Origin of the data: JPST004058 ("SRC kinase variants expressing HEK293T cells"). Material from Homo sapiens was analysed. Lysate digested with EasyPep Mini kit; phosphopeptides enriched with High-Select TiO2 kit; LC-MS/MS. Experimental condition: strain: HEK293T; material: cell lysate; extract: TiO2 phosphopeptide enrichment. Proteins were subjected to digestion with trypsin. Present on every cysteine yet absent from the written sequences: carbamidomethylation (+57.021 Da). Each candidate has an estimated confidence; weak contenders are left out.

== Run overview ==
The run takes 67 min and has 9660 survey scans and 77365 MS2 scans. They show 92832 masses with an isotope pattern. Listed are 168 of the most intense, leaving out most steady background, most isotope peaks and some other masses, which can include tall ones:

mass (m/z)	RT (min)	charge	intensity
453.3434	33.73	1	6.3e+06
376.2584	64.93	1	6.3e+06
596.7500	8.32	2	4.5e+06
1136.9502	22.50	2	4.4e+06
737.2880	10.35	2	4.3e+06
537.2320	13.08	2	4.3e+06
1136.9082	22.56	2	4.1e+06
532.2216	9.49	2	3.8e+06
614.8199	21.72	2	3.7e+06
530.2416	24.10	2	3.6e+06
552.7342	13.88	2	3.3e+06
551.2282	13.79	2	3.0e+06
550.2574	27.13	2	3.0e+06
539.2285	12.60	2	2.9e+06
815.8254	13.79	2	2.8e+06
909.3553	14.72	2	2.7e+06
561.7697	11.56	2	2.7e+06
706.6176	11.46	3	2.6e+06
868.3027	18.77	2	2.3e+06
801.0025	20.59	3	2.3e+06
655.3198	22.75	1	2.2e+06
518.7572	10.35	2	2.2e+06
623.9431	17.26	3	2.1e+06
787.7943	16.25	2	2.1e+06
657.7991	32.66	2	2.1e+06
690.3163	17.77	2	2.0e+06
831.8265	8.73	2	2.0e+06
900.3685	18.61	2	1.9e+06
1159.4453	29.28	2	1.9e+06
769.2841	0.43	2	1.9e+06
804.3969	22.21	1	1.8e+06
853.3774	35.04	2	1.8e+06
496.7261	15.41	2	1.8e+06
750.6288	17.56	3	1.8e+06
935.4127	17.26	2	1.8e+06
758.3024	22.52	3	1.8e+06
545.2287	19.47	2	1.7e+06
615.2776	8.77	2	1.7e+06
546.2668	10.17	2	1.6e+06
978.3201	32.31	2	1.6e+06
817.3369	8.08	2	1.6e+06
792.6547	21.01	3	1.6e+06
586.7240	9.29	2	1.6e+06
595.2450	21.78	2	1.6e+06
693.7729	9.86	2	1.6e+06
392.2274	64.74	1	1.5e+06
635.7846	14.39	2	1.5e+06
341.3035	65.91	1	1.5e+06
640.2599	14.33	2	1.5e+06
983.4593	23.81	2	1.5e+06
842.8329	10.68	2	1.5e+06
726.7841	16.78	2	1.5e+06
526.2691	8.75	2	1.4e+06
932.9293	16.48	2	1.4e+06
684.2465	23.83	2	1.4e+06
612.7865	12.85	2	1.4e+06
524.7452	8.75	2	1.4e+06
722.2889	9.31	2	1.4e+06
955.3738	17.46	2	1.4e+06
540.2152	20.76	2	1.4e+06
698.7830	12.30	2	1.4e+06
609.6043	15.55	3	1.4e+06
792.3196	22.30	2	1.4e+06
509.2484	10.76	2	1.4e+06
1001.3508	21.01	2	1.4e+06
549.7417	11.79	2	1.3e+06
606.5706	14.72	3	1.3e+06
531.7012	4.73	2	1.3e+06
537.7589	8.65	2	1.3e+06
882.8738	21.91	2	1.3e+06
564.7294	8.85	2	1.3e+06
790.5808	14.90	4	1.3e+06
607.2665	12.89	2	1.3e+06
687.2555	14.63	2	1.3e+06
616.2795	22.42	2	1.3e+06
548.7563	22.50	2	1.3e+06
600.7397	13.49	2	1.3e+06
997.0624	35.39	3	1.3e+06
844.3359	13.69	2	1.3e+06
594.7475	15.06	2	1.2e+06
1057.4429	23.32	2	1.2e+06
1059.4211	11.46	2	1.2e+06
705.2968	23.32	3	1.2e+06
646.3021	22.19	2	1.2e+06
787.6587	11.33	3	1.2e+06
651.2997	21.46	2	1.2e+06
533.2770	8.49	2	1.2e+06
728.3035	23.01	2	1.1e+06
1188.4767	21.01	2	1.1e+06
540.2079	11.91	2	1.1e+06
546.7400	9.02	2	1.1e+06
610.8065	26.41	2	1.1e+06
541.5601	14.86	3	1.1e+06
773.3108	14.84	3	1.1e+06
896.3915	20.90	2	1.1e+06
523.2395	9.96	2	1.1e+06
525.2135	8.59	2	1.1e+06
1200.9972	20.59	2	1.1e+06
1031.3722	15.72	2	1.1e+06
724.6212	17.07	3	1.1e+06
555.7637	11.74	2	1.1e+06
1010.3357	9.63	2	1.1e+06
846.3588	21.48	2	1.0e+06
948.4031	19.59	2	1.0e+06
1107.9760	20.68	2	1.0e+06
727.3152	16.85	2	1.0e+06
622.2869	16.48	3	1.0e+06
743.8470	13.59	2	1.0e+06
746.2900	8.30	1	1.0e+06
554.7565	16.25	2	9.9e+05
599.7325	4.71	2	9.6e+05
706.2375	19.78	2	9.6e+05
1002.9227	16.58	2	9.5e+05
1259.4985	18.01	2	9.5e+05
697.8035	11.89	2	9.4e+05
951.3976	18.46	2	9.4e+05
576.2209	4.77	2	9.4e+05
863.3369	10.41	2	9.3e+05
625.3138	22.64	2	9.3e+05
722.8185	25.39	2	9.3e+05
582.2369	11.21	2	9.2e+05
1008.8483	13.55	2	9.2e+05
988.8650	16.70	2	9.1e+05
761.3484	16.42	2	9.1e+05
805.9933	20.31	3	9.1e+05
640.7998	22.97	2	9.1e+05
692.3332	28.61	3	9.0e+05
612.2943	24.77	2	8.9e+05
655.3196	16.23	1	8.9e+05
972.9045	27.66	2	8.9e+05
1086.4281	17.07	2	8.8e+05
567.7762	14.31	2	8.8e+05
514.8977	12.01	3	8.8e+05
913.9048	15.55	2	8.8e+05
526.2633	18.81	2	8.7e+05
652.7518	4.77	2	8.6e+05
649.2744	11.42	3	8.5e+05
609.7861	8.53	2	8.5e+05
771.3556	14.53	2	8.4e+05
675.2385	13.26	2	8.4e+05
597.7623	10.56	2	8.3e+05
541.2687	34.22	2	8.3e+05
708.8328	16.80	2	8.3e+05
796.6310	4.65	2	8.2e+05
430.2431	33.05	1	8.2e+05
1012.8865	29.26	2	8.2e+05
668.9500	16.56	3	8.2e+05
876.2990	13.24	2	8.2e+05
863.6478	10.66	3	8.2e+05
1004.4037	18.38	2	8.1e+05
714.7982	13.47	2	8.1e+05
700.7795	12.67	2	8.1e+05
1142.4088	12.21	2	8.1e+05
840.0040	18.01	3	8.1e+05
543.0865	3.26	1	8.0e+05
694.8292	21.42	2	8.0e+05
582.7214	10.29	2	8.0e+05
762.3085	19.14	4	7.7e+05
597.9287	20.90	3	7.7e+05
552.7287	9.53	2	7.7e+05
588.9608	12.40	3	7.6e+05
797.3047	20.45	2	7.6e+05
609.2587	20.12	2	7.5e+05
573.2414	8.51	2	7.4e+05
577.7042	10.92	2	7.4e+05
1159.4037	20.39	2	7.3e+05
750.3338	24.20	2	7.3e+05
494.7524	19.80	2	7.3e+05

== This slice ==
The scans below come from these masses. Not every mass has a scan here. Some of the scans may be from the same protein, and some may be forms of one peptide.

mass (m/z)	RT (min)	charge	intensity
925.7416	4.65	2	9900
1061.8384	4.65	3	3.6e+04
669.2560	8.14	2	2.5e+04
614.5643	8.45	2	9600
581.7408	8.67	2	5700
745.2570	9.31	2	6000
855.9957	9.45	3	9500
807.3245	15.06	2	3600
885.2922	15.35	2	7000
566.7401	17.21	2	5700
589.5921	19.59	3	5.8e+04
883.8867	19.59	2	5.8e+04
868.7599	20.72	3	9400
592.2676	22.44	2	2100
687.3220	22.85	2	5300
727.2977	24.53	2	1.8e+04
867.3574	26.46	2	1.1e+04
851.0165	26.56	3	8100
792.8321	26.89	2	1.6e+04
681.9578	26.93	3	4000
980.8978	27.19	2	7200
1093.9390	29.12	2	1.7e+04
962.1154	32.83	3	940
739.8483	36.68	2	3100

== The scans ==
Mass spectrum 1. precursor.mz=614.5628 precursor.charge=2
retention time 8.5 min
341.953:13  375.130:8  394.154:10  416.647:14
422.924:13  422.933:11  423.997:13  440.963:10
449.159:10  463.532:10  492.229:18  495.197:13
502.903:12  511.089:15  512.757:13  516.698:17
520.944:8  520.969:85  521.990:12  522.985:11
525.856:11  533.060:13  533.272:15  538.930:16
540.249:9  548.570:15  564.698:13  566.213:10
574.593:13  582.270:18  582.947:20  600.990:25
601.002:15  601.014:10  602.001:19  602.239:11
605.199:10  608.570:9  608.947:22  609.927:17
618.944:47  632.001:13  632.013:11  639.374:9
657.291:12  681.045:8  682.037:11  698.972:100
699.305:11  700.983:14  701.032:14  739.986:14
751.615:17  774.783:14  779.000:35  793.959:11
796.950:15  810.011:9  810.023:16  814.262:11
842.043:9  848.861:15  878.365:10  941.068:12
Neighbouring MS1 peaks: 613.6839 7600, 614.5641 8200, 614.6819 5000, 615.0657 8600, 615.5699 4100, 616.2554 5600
Fragment ions: no assignments
Sequences that fit: none found

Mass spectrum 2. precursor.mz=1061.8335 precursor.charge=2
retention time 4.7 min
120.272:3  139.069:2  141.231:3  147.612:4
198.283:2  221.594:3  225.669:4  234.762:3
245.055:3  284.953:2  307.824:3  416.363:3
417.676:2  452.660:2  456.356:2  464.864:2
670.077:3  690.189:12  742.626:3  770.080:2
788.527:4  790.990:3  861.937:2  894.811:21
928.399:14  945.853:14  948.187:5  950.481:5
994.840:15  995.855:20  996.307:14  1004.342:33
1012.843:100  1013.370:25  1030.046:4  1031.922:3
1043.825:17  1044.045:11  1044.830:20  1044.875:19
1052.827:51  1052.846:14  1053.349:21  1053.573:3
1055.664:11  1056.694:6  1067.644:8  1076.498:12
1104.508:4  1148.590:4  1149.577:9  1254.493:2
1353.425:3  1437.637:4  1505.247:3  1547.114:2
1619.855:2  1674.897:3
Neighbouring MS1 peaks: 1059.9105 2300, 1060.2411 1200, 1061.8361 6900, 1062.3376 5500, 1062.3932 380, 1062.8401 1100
Fragment ions: no assignments
Sequences that fit: unassigned

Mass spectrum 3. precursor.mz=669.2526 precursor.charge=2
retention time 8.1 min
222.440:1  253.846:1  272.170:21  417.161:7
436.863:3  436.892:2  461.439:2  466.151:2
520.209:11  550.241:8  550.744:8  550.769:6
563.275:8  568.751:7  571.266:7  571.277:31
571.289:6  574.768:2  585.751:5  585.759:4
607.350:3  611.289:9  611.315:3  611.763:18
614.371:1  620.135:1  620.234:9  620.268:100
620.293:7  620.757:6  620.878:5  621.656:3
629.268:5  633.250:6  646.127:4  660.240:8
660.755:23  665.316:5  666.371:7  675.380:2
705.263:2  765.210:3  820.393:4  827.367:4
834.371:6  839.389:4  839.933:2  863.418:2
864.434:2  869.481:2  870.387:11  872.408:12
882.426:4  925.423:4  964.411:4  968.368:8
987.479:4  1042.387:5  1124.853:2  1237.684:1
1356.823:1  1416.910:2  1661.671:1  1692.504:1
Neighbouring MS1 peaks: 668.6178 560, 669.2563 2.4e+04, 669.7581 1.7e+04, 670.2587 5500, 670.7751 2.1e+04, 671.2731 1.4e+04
Fragment ions:
- y2, 272.17
- y9 2+, 550.24
- y9 2+ 13C, 550.74
- y10 2+, 585.76
- p-H3PO4 2+, 620.27
- y5, 633.25
- p-H2O 2+, 660.24
- p-NH3 2+, 660.76
- b6, 705.26
- y8-H3PO4, 864.43
- b9-H3PO4, 968.37
Sequences that fit:
1. S[+79.9663]AHTVEHGS[+79.9663]PR	0.80
2. something else	0.20

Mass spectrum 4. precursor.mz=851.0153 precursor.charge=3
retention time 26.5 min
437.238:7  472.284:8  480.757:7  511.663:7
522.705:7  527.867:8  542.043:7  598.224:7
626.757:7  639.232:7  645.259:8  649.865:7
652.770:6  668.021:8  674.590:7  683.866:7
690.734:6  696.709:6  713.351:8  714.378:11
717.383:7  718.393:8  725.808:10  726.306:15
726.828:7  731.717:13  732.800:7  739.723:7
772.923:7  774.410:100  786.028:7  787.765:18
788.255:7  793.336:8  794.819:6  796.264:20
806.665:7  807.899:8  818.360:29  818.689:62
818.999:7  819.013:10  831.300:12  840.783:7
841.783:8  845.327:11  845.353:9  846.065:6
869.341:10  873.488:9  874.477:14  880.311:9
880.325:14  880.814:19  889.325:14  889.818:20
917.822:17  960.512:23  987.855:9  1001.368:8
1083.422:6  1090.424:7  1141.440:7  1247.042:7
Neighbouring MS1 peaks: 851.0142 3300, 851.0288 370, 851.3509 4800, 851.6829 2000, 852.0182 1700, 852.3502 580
Fragment ions:
- y9 2+, 437.24
- y4, 472.28
- y10 2+, 480.76
- b11-H3PO4 2+, 690.73
- y7, 717.38
- b11 2+, 739.72
- y8, 774.41
- b12-NH3 2+, 787.77
- b12 2+, 796.26
- p-H3PO4 3+, 818.36
- p-H3PO4 3+ 13C, 818.69
- p-NH3 3+, 845.33
- y9, 873.49
- b14-H2O 2+, 880.31
- b14-NH3 2+, 880.81
- b14 2+, 889.33
- b14 2+ 13C, 889.82
- b15 2+, 917.82
- y10, 960.51
- b17-H2O 2+, 987.86
Sequences that fit:
1. KRTS[+79.9663]S[+79.9663]TCS[+79.9663]NESLSVGGTSVTPR	0.10
2. KRTS[+79.9663]STCS[+79.9663]NES[+79.9663]LSVGGTSVTPR	0.10
3. KRTS[+79.9663]S[+79.9663]TCSNES[+79.9663]LSVGGTSVTPR	0.10
4. KRTSS[+79.9663]TCS[+79.9663]NES[+79.9663]LSVGGTSVTPR	0.10
5. something else	0.60
These differ only in where the modification sits.

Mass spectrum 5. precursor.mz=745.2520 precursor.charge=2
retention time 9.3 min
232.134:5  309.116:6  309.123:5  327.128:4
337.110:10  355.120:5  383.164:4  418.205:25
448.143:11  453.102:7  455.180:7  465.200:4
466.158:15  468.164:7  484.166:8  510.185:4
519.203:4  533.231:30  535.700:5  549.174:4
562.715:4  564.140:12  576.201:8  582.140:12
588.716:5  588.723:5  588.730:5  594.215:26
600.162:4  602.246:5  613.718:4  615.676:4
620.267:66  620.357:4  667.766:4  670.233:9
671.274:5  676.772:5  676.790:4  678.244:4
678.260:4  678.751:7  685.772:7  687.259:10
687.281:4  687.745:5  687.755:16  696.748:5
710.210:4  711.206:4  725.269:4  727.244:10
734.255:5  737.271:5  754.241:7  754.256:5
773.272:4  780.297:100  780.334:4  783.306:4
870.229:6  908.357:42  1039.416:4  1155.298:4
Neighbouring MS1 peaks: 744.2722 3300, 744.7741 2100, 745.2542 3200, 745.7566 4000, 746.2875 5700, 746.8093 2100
Fragment ions:
- b4-H3PO4, 355.12
- y4, 418.21
- b4, 453.10
- b5-H3PO4, 484.17
- y9 2+, 519.20
- y5, 533.23
- y10 2+, 562.72
- b5-H2O, 564.14
- b5, 582.14
- y6-H2O, 602.25
- y6, 620.27
- b6, 710.21
- y7, 780.30
- b7, 870.23
- y8, 908.36
Sequences that fit:
1. [-17.0265]-QS[+79.9663]SSEQCSDGEGR	0.45
2. [-17.0265]-QSS[+79.9663]SEQCSDGEGR	0.40
3. [-17.0265]-QSSS[+79.9663]EQCSDGEGR	0.10
These differ only in where the modification sits.

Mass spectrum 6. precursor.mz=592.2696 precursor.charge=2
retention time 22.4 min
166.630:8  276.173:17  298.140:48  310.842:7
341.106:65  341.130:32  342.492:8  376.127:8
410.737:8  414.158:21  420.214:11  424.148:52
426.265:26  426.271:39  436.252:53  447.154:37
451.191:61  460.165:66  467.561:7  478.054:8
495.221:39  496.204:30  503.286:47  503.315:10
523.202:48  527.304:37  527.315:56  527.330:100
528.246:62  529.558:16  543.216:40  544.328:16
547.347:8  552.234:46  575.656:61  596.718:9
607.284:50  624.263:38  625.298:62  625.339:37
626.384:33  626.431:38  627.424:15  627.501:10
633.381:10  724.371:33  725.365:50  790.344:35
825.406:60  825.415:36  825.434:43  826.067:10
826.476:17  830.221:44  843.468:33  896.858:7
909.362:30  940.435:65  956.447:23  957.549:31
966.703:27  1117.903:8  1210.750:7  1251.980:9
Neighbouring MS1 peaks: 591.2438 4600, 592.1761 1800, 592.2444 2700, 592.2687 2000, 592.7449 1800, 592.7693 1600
Fragment ions:
- b3-H2O, 341.11
- y4-H3PO4, 426.27
- b4, 460.17
- y5-H3PO4, 527.32
- y5-H2O, 607.28
- y5, 625.30
- y6-H3PO4, 626.38
- y6, 724.37
- y7, 825.42
- y8, 940.44
Sequences that fit:
1. ENDTVTIS[+79.9663]PK	0.98

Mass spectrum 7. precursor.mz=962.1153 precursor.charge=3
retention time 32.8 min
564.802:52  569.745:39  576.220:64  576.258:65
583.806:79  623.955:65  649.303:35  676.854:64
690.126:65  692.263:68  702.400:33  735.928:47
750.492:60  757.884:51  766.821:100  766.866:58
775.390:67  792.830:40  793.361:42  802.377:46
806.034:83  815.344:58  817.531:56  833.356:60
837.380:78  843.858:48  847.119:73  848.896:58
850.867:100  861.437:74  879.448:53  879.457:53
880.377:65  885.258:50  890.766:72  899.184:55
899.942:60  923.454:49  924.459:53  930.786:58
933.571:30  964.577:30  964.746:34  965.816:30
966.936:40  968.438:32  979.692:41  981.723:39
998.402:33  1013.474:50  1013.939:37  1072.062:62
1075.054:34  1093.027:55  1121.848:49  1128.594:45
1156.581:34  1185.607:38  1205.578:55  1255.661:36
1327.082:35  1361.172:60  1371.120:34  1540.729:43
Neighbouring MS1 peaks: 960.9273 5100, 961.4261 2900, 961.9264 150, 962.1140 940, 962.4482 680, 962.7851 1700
Fragment ions:
- b5, 576.22
- y12-H2O 2+, 583.81
- y14 2+, 676.85
- b13 2+, 766.82
- b14 2+, 815.34
- b15 2+, 850.87
- b18-H2O 2+, 968.44
- y23-H3PO4 2+, 1156.58
- y23 2+, 1205.58
- y13, 1255.66
Sequences that fit:
1. SEEETS[+79.9663]PLVTHQNPAGPVASAPELESK	0.35
2. S[+79.9663]EEETSPLVTHQNPAGPVASAPELESK	0.10
3. SEEETSPLVT[+79.9663]HQNPAGPVASAPELESK	0.05
4. something else	0.50
These differ only in where the modification sits.

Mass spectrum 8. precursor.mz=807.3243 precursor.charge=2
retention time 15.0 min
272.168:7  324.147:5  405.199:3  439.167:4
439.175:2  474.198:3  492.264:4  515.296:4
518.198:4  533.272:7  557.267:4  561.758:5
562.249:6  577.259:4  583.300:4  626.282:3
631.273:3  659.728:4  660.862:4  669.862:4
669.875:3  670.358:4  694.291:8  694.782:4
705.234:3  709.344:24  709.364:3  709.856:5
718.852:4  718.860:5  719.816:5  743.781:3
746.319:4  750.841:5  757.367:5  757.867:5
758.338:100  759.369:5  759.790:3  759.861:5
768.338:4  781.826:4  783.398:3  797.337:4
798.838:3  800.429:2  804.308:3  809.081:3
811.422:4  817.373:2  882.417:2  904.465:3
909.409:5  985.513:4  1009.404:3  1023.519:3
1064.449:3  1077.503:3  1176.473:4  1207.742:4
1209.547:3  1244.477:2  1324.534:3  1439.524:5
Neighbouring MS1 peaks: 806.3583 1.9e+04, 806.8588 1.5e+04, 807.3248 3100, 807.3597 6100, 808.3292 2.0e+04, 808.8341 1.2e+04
Fragment ions:
- y2, 272.17
- y3, 439.17
- y11-H3PO4 2+, 694.29
- y5, 705.23
- p-H3PO4 2+, 758.34
- y6, 804.31
- b7-H3PO4, 811.42
- b7, 909.41
- b9-H3PO4, 1077.50
- b10-H3PO4, 1244.48
- b11, 1439.52
Sequences that fit:
1. KKEQS[+79.9663]EVS[+79.9663]VS[+79.9663]PR	0.85
2. something else	0.15

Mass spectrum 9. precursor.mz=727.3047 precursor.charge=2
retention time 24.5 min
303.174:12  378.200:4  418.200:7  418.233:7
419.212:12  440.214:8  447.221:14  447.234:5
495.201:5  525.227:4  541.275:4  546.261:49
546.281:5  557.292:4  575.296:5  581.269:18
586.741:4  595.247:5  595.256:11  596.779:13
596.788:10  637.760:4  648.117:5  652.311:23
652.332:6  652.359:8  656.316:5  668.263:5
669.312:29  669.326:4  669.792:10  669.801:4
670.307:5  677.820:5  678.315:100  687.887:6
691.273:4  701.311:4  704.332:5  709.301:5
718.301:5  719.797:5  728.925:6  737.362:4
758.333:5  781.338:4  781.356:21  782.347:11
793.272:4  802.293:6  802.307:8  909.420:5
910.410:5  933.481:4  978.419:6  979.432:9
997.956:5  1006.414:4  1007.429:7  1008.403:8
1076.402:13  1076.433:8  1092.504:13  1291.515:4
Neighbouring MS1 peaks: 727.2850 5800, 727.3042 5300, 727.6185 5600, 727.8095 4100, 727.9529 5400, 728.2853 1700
Fragment ions:
- y2, 303.17
- b3, 378.20
- y3, 418.20
- b4-H3PO4, 447.22
- y9-H3PO4 2+, 546.26
- y4, 581.27
- y9-NH3 2+, 586.74
- y9 2+, 595.25
- y10-H3PO4 2+, 596.78
- y5, 652.31
- p-H3PO4 2+, 678.32
- b6-H3PO4, 704.33
- p-H2O 2+, 718.30
- y6, 781.36
- b6, 802.31
- y7, 909.42
- y8-H3PO4, 978.42
- y8, 1076.40
Sequences that fit:
1. YTIS[+79.9663]QEAYDQR	0.99

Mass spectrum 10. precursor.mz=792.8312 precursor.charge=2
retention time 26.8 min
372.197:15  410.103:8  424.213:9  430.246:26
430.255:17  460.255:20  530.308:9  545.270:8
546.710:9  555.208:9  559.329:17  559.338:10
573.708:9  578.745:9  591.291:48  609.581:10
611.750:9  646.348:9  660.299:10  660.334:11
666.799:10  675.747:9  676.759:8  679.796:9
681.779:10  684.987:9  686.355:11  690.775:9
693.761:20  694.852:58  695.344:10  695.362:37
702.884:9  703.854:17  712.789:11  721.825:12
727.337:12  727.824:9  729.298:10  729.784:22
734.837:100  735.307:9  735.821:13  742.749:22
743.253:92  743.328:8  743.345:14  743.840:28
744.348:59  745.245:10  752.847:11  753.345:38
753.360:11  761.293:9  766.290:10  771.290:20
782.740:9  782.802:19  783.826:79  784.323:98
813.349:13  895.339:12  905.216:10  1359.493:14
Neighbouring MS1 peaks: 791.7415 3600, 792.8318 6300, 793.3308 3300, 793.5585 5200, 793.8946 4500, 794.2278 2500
Fragment ions:
- b4, 460.26
- b5, 559.33
- y5, 591.29
- b6, 646.35
- y12-H3PO4 2+, 679.80
- p-H3PO4 2+, 743.84
- p-H2O 2+, 783.83
- p-NH3 2+, 784.32
- b7, 813.35
- y11, 1359.49
Sequences that fit:
1. KPFSVSS[+79.9663]T[+79.9663]PTMSR	0.65
2. KPFSVS[+79.9663]ST[+79.9663]PTMSR	0.30
These differ only in where the modification sits.

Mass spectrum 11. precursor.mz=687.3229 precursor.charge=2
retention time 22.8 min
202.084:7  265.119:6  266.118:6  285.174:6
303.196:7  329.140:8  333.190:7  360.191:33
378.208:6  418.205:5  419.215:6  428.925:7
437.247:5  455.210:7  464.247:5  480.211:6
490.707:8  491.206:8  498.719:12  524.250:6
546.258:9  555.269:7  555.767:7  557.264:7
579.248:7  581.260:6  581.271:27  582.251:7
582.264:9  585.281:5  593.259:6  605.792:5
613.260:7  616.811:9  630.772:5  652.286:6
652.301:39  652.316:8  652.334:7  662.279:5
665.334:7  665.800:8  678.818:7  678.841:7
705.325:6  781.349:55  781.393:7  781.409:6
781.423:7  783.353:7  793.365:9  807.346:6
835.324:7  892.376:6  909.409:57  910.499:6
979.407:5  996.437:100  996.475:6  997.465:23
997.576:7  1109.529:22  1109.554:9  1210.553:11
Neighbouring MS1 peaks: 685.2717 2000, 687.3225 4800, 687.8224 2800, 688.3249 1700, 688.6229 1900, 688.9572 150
Against scan 9, this peptide measures about 79.96 Da lighter. The peaks in common include scan 9's b3, y3, y4, y5, y6 and y7. Shifted by that mass, divided by the ion's charge: scan 9's y8 to 996.44, y9 2+ to 555.27.
Fragment ions:
- b2, 265.12
- b3-H2O, 360.19
- b3, 378.21
- y3, 418.21
- y7 2+, 455.21
- y8 2+, 498.72
- y9-H2O 2+, 546.26
- y9 2+, 555.27
- y9 2+ 13C, 555.77
- y4, 581.27
- y10 2+, 605.79
- y5, 652.30
- p-NH3 2+, 678.82
- y6, 781.35
- b7, 793.37
- y7-NH3, 892.38
- y7, 909.41
- y8-NH3, 979.41
- y8, 996.44
- y9, 1109.53
- y10, 1210.55
Sequences that fit:
1. YTISQEAYDQR	0.99

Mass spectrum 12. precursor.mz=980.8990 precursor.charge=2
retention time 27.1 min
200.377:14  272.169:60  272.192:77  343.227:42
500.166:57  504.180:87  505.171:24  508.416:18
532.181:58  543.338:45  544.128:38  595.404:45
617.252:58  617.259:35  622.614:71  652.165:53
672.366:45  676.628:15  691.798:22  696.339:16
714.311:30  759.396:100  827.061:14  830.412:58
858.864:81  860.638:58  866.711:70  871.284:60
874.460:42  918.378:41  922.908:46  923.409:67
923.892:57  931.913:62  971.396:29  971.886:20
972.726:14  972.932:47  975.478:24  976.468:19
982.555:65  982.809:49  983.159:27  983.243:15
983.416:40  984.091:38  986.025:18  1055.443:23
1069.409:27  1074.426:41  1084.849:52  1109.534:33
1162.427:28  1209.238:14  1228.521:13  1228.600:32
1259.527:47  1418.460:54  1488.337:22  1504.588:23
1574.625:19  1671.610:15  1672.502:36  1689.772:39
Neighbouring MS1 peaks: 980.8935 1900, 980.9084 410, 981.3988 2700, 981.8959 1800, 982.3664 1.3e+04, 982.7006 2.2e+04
Fragment ions:
- y2, 272.17
- b4, 504.18
- b5, 617.26
- y6, 672.37
- y7, 759.40
- b7, 871.28
- p-H3PO4 2+, 931.91
- p-H2O 2+, 971.89
- y9, 975.48
- b12, 1418.46
- b15-H2O, 1671.61
Sequences that fit:
1. MNEEIS[+79.9663]SDSESESLAPR	0.45
2. MNEEISS[+79.9663]DSESESLAPR	0.45
3. MNEEISSDS[+79.9663]ESESLAPR	0.05
These differ only in where the modification sits.

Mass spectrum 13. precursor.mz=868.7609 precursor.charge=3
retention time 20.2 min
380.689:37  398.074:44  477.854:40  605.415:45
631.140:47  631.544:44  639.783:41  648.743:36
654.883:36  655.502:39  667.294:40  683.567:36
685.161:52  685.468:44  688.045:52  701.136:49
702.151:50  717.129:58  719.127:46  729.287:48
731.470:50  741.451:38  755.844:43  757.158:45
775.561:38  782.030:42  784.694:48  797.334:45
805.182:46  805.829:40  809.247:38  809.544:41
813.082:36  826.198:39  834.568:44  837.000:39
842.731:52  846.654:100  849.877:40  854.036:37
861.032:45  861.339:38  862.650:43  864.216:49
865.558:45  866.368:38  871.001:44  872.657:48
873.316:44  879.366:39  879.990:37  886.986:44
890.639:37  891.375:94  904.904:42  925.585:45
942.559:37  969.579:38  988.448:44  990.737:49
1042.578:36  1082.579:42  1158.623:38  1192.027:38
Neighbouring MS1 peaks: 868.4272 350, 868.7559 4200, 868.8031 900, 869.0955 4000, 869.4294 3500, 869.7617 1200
Fragment ions: no assignments
Sequences that fit: not identified

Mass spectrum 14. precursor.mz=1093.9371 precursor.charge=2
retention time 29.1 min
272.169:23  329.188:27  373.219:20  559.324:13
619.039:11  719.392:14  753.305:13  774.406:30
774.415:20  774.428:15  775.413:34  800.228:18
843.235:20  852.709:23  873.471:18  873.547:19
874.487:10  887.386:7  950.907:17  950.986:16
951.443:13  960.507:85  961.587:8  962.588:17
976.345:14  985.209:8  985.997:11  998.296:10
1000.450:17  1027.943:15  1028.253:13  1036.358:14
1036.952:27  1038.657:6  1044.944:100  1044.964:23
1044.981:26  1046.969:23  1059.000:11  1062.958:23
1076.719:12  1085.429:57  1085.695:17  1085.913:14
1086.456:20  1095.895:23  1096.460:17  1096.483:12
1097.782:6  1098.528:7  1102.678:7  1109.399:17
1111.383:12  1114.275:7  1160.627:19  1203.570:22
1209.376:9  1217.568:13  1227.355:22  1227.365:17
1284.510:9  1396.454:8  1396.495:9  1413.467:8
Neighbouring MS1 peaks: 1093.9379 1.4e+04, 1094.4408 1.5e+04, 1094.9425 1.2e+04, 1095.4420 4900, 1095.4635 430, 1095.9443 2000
Fragment ions:
- y2, 272.17
- y3, 373.22
- y5, 559.32
- y8, 774.41
- b7-H3PO4, 800.23
- y9, 873.47
- y18-H3PO4 2+, 950.91
- y10, 960.51
- p-H3PO4 2+, 1044.94
- p-NH3 2+, 1085.43
- b9, 1114.28
- y12, 1160.63
- b10-H2O, 1209.38
- b10, 1227.37
- b12-NH3, 1396.45
- b12, 1413.47
Sequences that fit:
1. TSST[+79.9663]CS[+79.9663]NESLSVGGTSVTPR	0.30
2. TSS[+79.9663]TCS[+79.9663]NESLSVGGTSVTPR	0.25
3. T[+79.9663]SSTCS[+79.9663]NESLSVGGTSVTPR	0.10
4. TS[+79.9663]STCS[+79.9663]NESLSVGGTSVTPR	0.10
5. something else	0.25
These differ only in where the modification sits.

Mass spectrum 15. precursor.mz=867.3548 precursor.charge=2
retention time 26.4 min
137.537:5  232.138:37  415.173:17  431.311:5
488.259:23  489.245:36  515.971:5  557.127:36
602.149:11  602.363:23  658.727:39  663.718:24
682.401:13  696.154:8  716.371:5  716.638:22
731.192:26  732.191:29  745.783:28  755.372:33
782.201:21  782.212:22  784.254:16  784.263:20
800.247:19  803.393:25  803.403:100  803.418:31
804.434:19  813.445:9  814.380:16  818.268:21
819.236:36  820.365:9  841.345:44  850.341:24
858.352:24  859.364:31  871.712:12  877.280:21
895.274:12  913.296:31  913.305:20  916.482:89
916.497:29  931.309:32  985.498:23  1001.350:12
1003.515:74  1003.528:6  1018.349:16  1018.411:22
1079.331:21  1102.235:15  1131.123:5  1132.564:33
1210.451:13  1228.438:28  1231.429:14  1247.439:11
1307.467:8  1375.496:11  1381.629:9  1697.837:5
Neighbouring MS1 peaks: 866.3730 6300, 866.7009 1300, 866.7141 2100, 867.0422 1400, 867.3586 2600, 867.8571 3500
Fragment ions:
- y2, 232.14
- y4, 488.26
- b4, 602.15
- y6, 716.37
- b5, 731.19
- y7, 803.40
- p-H2O 2+, 858.35
- b7-H2O, 913.30
- y8, 916.48
- b7, 931.31
- y9-H2O, 985.50
- y9, 1003.52
- b8, 1018.35
- y10, 1132.56
- b10-H2O, 1228.44
Sequences that fit:
1. ENDY[+79.9663]ESISDLQQGR	0.99

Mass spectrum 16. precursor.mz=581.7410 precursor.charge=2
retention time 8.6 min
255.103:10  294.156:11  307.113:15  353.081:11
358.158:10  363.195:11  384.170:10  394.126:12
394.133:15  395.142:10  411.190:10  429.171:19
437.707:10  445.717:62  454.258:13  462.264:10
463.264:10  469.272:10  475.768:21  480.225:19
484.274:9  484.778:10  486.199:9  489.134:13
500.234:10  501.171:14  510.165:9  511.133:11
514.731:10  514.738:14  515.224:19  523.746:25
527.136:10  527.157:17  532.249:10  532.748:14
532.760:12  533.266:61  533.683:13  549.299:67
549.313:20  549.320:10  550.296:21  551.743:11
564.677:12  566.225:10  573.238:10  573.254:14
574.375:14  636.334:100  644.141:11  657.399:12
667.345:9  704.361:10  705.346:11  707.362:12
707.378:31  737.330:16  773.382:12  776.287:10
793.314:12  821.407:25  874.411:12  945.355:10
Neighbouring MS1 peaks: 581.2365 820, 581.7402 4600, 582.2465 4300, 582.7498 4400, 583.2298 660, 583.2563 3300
Fragment ions:
- S[+79.9663]NA internal, 353.08
- y3, 363.20
- b5-H3PO4, 429.17
- y9-H3PO4 2+, 445.72
- y4, 462.26
- y9-NH3 2+, 486.20
- b5, 527.16
- p-H3PO4 2+, 532.75
- y5, 549.30
- p-NH3 2+, 573.24
- y6, 636.33
- y7, 707.36
- y8, 821.41
Sequences that fit:
1. SSS[+79.9663]NASSVSTR	0.45
2. S[+79.9663]SSNASSVSTR	0.30
3. SS[+79.9663]SNASSVSTR	0.20
These differ only in where the modification sits.

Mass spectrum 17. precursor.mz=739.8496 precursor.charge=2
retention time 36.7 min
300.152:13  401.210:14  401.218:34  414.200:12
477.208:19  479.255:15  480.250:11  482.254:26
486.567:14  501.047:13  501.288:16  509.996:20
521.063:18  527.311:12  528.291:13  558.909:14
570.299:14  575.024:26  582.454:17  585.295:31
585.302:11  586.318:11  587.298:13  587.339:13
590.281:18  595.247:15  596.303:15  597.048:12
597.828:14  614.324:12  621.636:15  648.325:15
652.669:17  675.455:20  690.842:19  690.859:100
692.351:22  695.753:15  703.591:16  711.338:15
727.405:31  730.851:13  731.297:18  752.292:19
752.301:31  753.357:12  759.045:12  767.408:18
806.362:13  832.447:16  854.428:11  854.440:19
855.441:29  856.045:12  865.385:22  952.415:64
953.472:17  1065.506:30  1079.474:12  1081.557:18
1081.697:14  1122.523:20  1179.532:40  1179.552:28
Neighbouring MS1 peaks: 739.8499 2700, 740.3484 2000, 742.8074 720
Fragment ions:
- b3, 300.15
- y3, 401.22
- b5, 414.20
- y5, 585.30
- y11 2+, 590.28
- b7-H2O, 596.30
- y12-H3PO4 2+, 597.83
- b7, 614.32
- p-H3PO4 2+, 690.86
- y13 2+, 711.34
- b8, 727.41
- p-H2O 2+, 730.85
- y6, 752.30
- y7-H3PO4, 767.41
- y8-H3PO4, 854.44
- y7, 865.39
- y8, 952.42
- y9, 1065.51
- y11-H3PO4, 1081.56
- y10, 1122.52
- y11, 1179.53
Sequences that fit:
1. GEIGGLSLS[+79.9663]PSPER	0.90
2. GEIGGLSLSPS[+79.9663]PER	0.05
These differ only in where the modification sits.

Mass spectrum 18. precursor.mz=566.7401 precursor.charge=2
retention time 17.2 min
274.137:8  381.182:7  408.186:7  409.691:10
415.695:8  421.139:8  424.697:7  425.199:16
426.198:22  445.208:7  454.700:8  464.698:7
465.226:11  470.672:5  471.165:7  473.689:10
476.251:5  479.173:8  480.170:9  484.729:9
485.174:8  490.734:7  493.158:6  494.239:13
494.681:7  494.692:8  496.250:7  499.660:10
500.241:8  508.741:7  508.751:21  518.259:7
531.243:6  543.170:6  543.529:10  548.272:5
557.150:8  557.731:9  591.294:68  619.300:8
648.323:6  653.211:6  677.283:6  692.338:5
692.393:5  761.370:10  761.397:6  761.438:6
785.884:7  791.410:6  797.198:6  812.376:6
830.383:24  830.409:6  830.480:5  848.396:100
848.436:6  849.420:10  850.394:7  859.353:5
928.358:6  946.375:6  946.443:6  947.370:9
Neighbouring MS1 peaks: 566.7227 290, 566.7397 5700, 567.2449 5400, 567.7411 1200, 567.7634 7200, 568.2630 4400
Fragment ions:
- b3, 274.14
- y7-H3PO4 2+, 381.18
- y8-H3PO4 2+, 424.70
- y8 2+, 473.69
- y4, 494.24
- p-H2O 2+, 557.73
- y5, 591.29
- y6, 692.34
- y7-H3PO4, 761.37
- y8-H3PO4, 848.40
- y7, 859.35
- y8-H2O, 928.36
- y8, 946.38
Sequences that fit:
1. SVSS[+79.9663]TPTMSR	0.85
2. SVSST[+79.9663]PTMSR	0.10
These differ only in where the modification sits.

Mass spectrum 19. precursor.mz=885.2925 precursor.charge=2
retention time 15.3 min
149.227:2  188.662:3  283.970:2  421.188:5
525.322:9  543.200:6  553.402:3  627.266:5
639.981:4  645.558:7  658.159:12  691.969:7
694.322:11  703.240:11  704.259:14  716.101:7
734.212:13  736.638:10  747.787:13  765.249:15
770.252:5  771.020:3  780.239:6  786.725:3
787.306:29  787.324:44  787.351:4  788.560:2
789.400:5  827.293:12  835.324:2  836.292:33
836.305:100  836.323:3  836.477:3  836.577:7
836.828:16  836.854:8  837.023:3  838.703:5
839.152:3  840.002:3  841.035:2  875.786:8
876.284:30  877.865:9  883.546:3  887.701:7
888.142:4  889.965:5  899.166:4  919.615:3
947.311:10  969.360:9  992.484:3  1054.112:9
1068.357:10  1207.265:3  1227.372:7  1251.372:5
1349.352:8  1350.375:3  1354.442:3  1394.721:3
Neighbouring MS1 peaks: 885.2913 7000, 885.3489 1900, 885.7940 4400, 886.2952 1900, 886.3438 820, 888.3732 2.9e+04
Fragment ions: no assignments
Sequences that fit: unidentified

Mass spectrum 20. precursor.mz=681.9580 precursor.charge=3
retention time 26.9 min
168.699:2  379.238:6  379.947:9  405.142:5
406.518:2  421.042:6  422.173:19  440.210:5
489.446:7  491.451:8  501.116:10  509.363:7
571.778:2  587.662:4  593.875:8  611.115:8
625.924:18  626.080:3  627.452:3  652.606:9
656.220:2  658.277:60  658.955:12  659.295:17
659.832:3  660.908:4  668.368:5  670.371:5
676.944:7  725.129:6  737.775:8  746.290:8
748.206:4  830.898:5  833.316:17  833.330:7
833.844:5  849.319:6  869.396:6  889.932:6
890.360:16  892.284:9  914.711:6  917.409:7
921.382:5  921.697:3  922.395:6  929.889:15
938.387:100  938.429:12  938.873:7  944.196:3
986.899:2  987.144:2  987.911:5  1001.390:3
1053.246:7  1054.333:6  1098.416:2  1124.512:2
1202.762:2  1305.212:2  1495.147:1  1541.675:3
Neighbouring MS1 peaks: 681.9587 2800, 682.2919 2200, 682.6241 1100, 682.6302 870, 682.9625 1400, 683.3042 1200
Fragment ions:
- b4, 379.24
- y3-NH3, 405.14
- y3, 422.17
- y15 3+, 625.92
- y16 3+, 658.28
- y11-NH3 2+, 737.78
- y11 2+, 746.29
- y13 2+, 833.32
- y15-NH3 2+, 929.89
- y15 2+, 938.39
- y16 2+, 986.90
Sequences that fit:
1. APPLSSSTIHY[+79.9663]ECVDCK	0.90

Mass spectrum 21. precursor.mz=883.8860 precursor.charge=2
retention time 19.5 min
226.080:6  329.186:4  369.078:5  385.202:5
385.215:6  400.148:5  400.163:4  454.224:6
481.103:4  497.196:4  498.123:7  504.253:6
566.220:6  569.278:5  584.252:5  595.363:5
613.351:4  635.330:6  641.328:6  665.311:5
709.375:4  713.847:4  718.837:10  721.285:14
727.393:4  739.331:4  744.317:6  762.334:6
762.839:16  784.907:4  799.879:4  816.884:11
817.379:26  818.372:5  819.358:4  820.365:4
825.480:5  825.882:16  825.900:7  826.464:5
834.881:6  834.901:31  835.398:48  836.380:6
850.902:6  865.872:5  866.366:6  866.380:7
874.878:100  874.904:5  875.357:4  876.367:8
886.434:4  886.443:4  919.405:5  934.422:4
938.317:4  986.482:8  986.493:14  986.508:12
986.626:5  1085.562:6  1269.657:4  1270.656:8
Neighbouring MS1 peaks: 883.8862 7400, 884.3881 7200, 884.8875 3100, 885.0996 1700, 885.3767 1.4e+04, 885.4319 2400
Fragment ions:
- b2-H2O, 226.08
- y3, 385.22
- b4-H3PO4, 400.15
- b4-NH3, 481.10
- b5-H3PO4, 497.20
- b4, 498.12
- y12 2+, 635.33
- y6-H2O, 709.38
- y13 2+, 718.84
- y14 2+, 762.33
- y15 2+, 819.36
- p-H3PO4 2+, 834.90
- p-H3PO4 2+ 13C, 835.40
- p-H2O 2+, 874.88
- p-NH3 2+, 875.36
- y9, 986.49
- y10, 1085.56
- y12, 1269.66
Sequences that fit:
1. ENSS[+79.9663]PSVTSANLDHTK	0.95
2. ENS[+79.9663]SPSVTSANLDHTK	0.05
These differ only in where the modification sits.

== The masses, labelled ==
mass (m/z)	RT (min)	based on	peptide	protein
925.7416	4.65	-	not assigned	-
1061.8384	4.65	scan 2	not assigned	-
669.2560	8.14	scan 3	S[+79.9663]AHTVEHGS[+79.9663]PR (uncertain)	SCARF2, if the peptide is right
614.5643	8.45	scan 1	not assigned	-
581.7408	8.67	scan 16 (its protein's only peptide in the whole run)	SSS[+79.9663]NASSVSTR (site uncertain)	FOXO4 (rests on one peptide)
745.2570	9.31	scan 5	[-17.0265]-QS[+79.9663]SSEQCSDGEGR (site uncertain)	a variant or close relative of TBC1D4
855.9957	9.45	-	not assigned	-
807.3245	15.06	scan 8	KKEQS[+79.9663]EVS[+79.9663]VS[+79.9663]PR	RSRC2
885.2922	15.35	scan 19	not assigned	-
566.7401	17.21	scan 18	SVSS[+79.9663]TPTMSR (site uncertain)	TMF1
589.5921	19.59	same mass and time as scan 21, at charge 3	ENSS[+79.9663]PSVTSANLDHTK (site uncertain)	CCNK
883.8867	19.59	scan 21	ENSS[+79.9663]PSVTSANLDHTK (site uncertain)	CCNK
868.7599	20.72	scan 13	not assigned	-
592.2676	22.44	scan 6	ENDTVTIS[+79.9663]PK	TCF20
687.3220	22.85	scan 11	YTISQEAYDQR	TBCB
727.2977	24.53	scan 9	YTIS[+79.9663]QEAYDQR	TBCB
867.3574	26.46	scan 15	ENDY[+79.9663]ESISDLQQGR	PAG1
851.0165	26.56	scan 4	KRTS[+79.9663]S[+79.9663]TCS[+79.9663]NESLSVGGTSVTPR (only a guess)	TBC1D4, if the peptide is right
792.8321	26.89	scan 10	KPFSVSS[+79.9663]T[+79.9663]PTMSR (site uncertain)	TMF1
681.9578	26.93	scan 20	APPLSSSTIHY[+79.9663]ECVDCK	ZNF574
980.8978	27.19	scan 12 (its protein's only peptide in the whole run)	MNEEIS[+79.9663]SDSESESLAPR (site uncertain)	RRP9 (rests on one peptide)
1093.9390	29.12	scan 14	TSST[+79.9663]CS[+79.9663]NESLSVGGTSVTPR (only a guess)	TBC1D4, if the peptide is right
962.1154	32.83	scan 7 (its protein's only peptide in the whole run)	SEEETS[+79.9663]PLVTHQNPAGPVASAPELESK (only a guess)	SLC1A4, if the peptide is right (rests on one peptide)
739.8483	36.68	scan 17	GEIGGLSLS[+79.9663]PSPER (site uncertain)	SCARF2

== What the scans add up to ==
- Scans 10 and 18: 2 peptides of TATA element modulatory factor (TMF1, P82094). These scans cover residues 922-934 of its 1093 residues.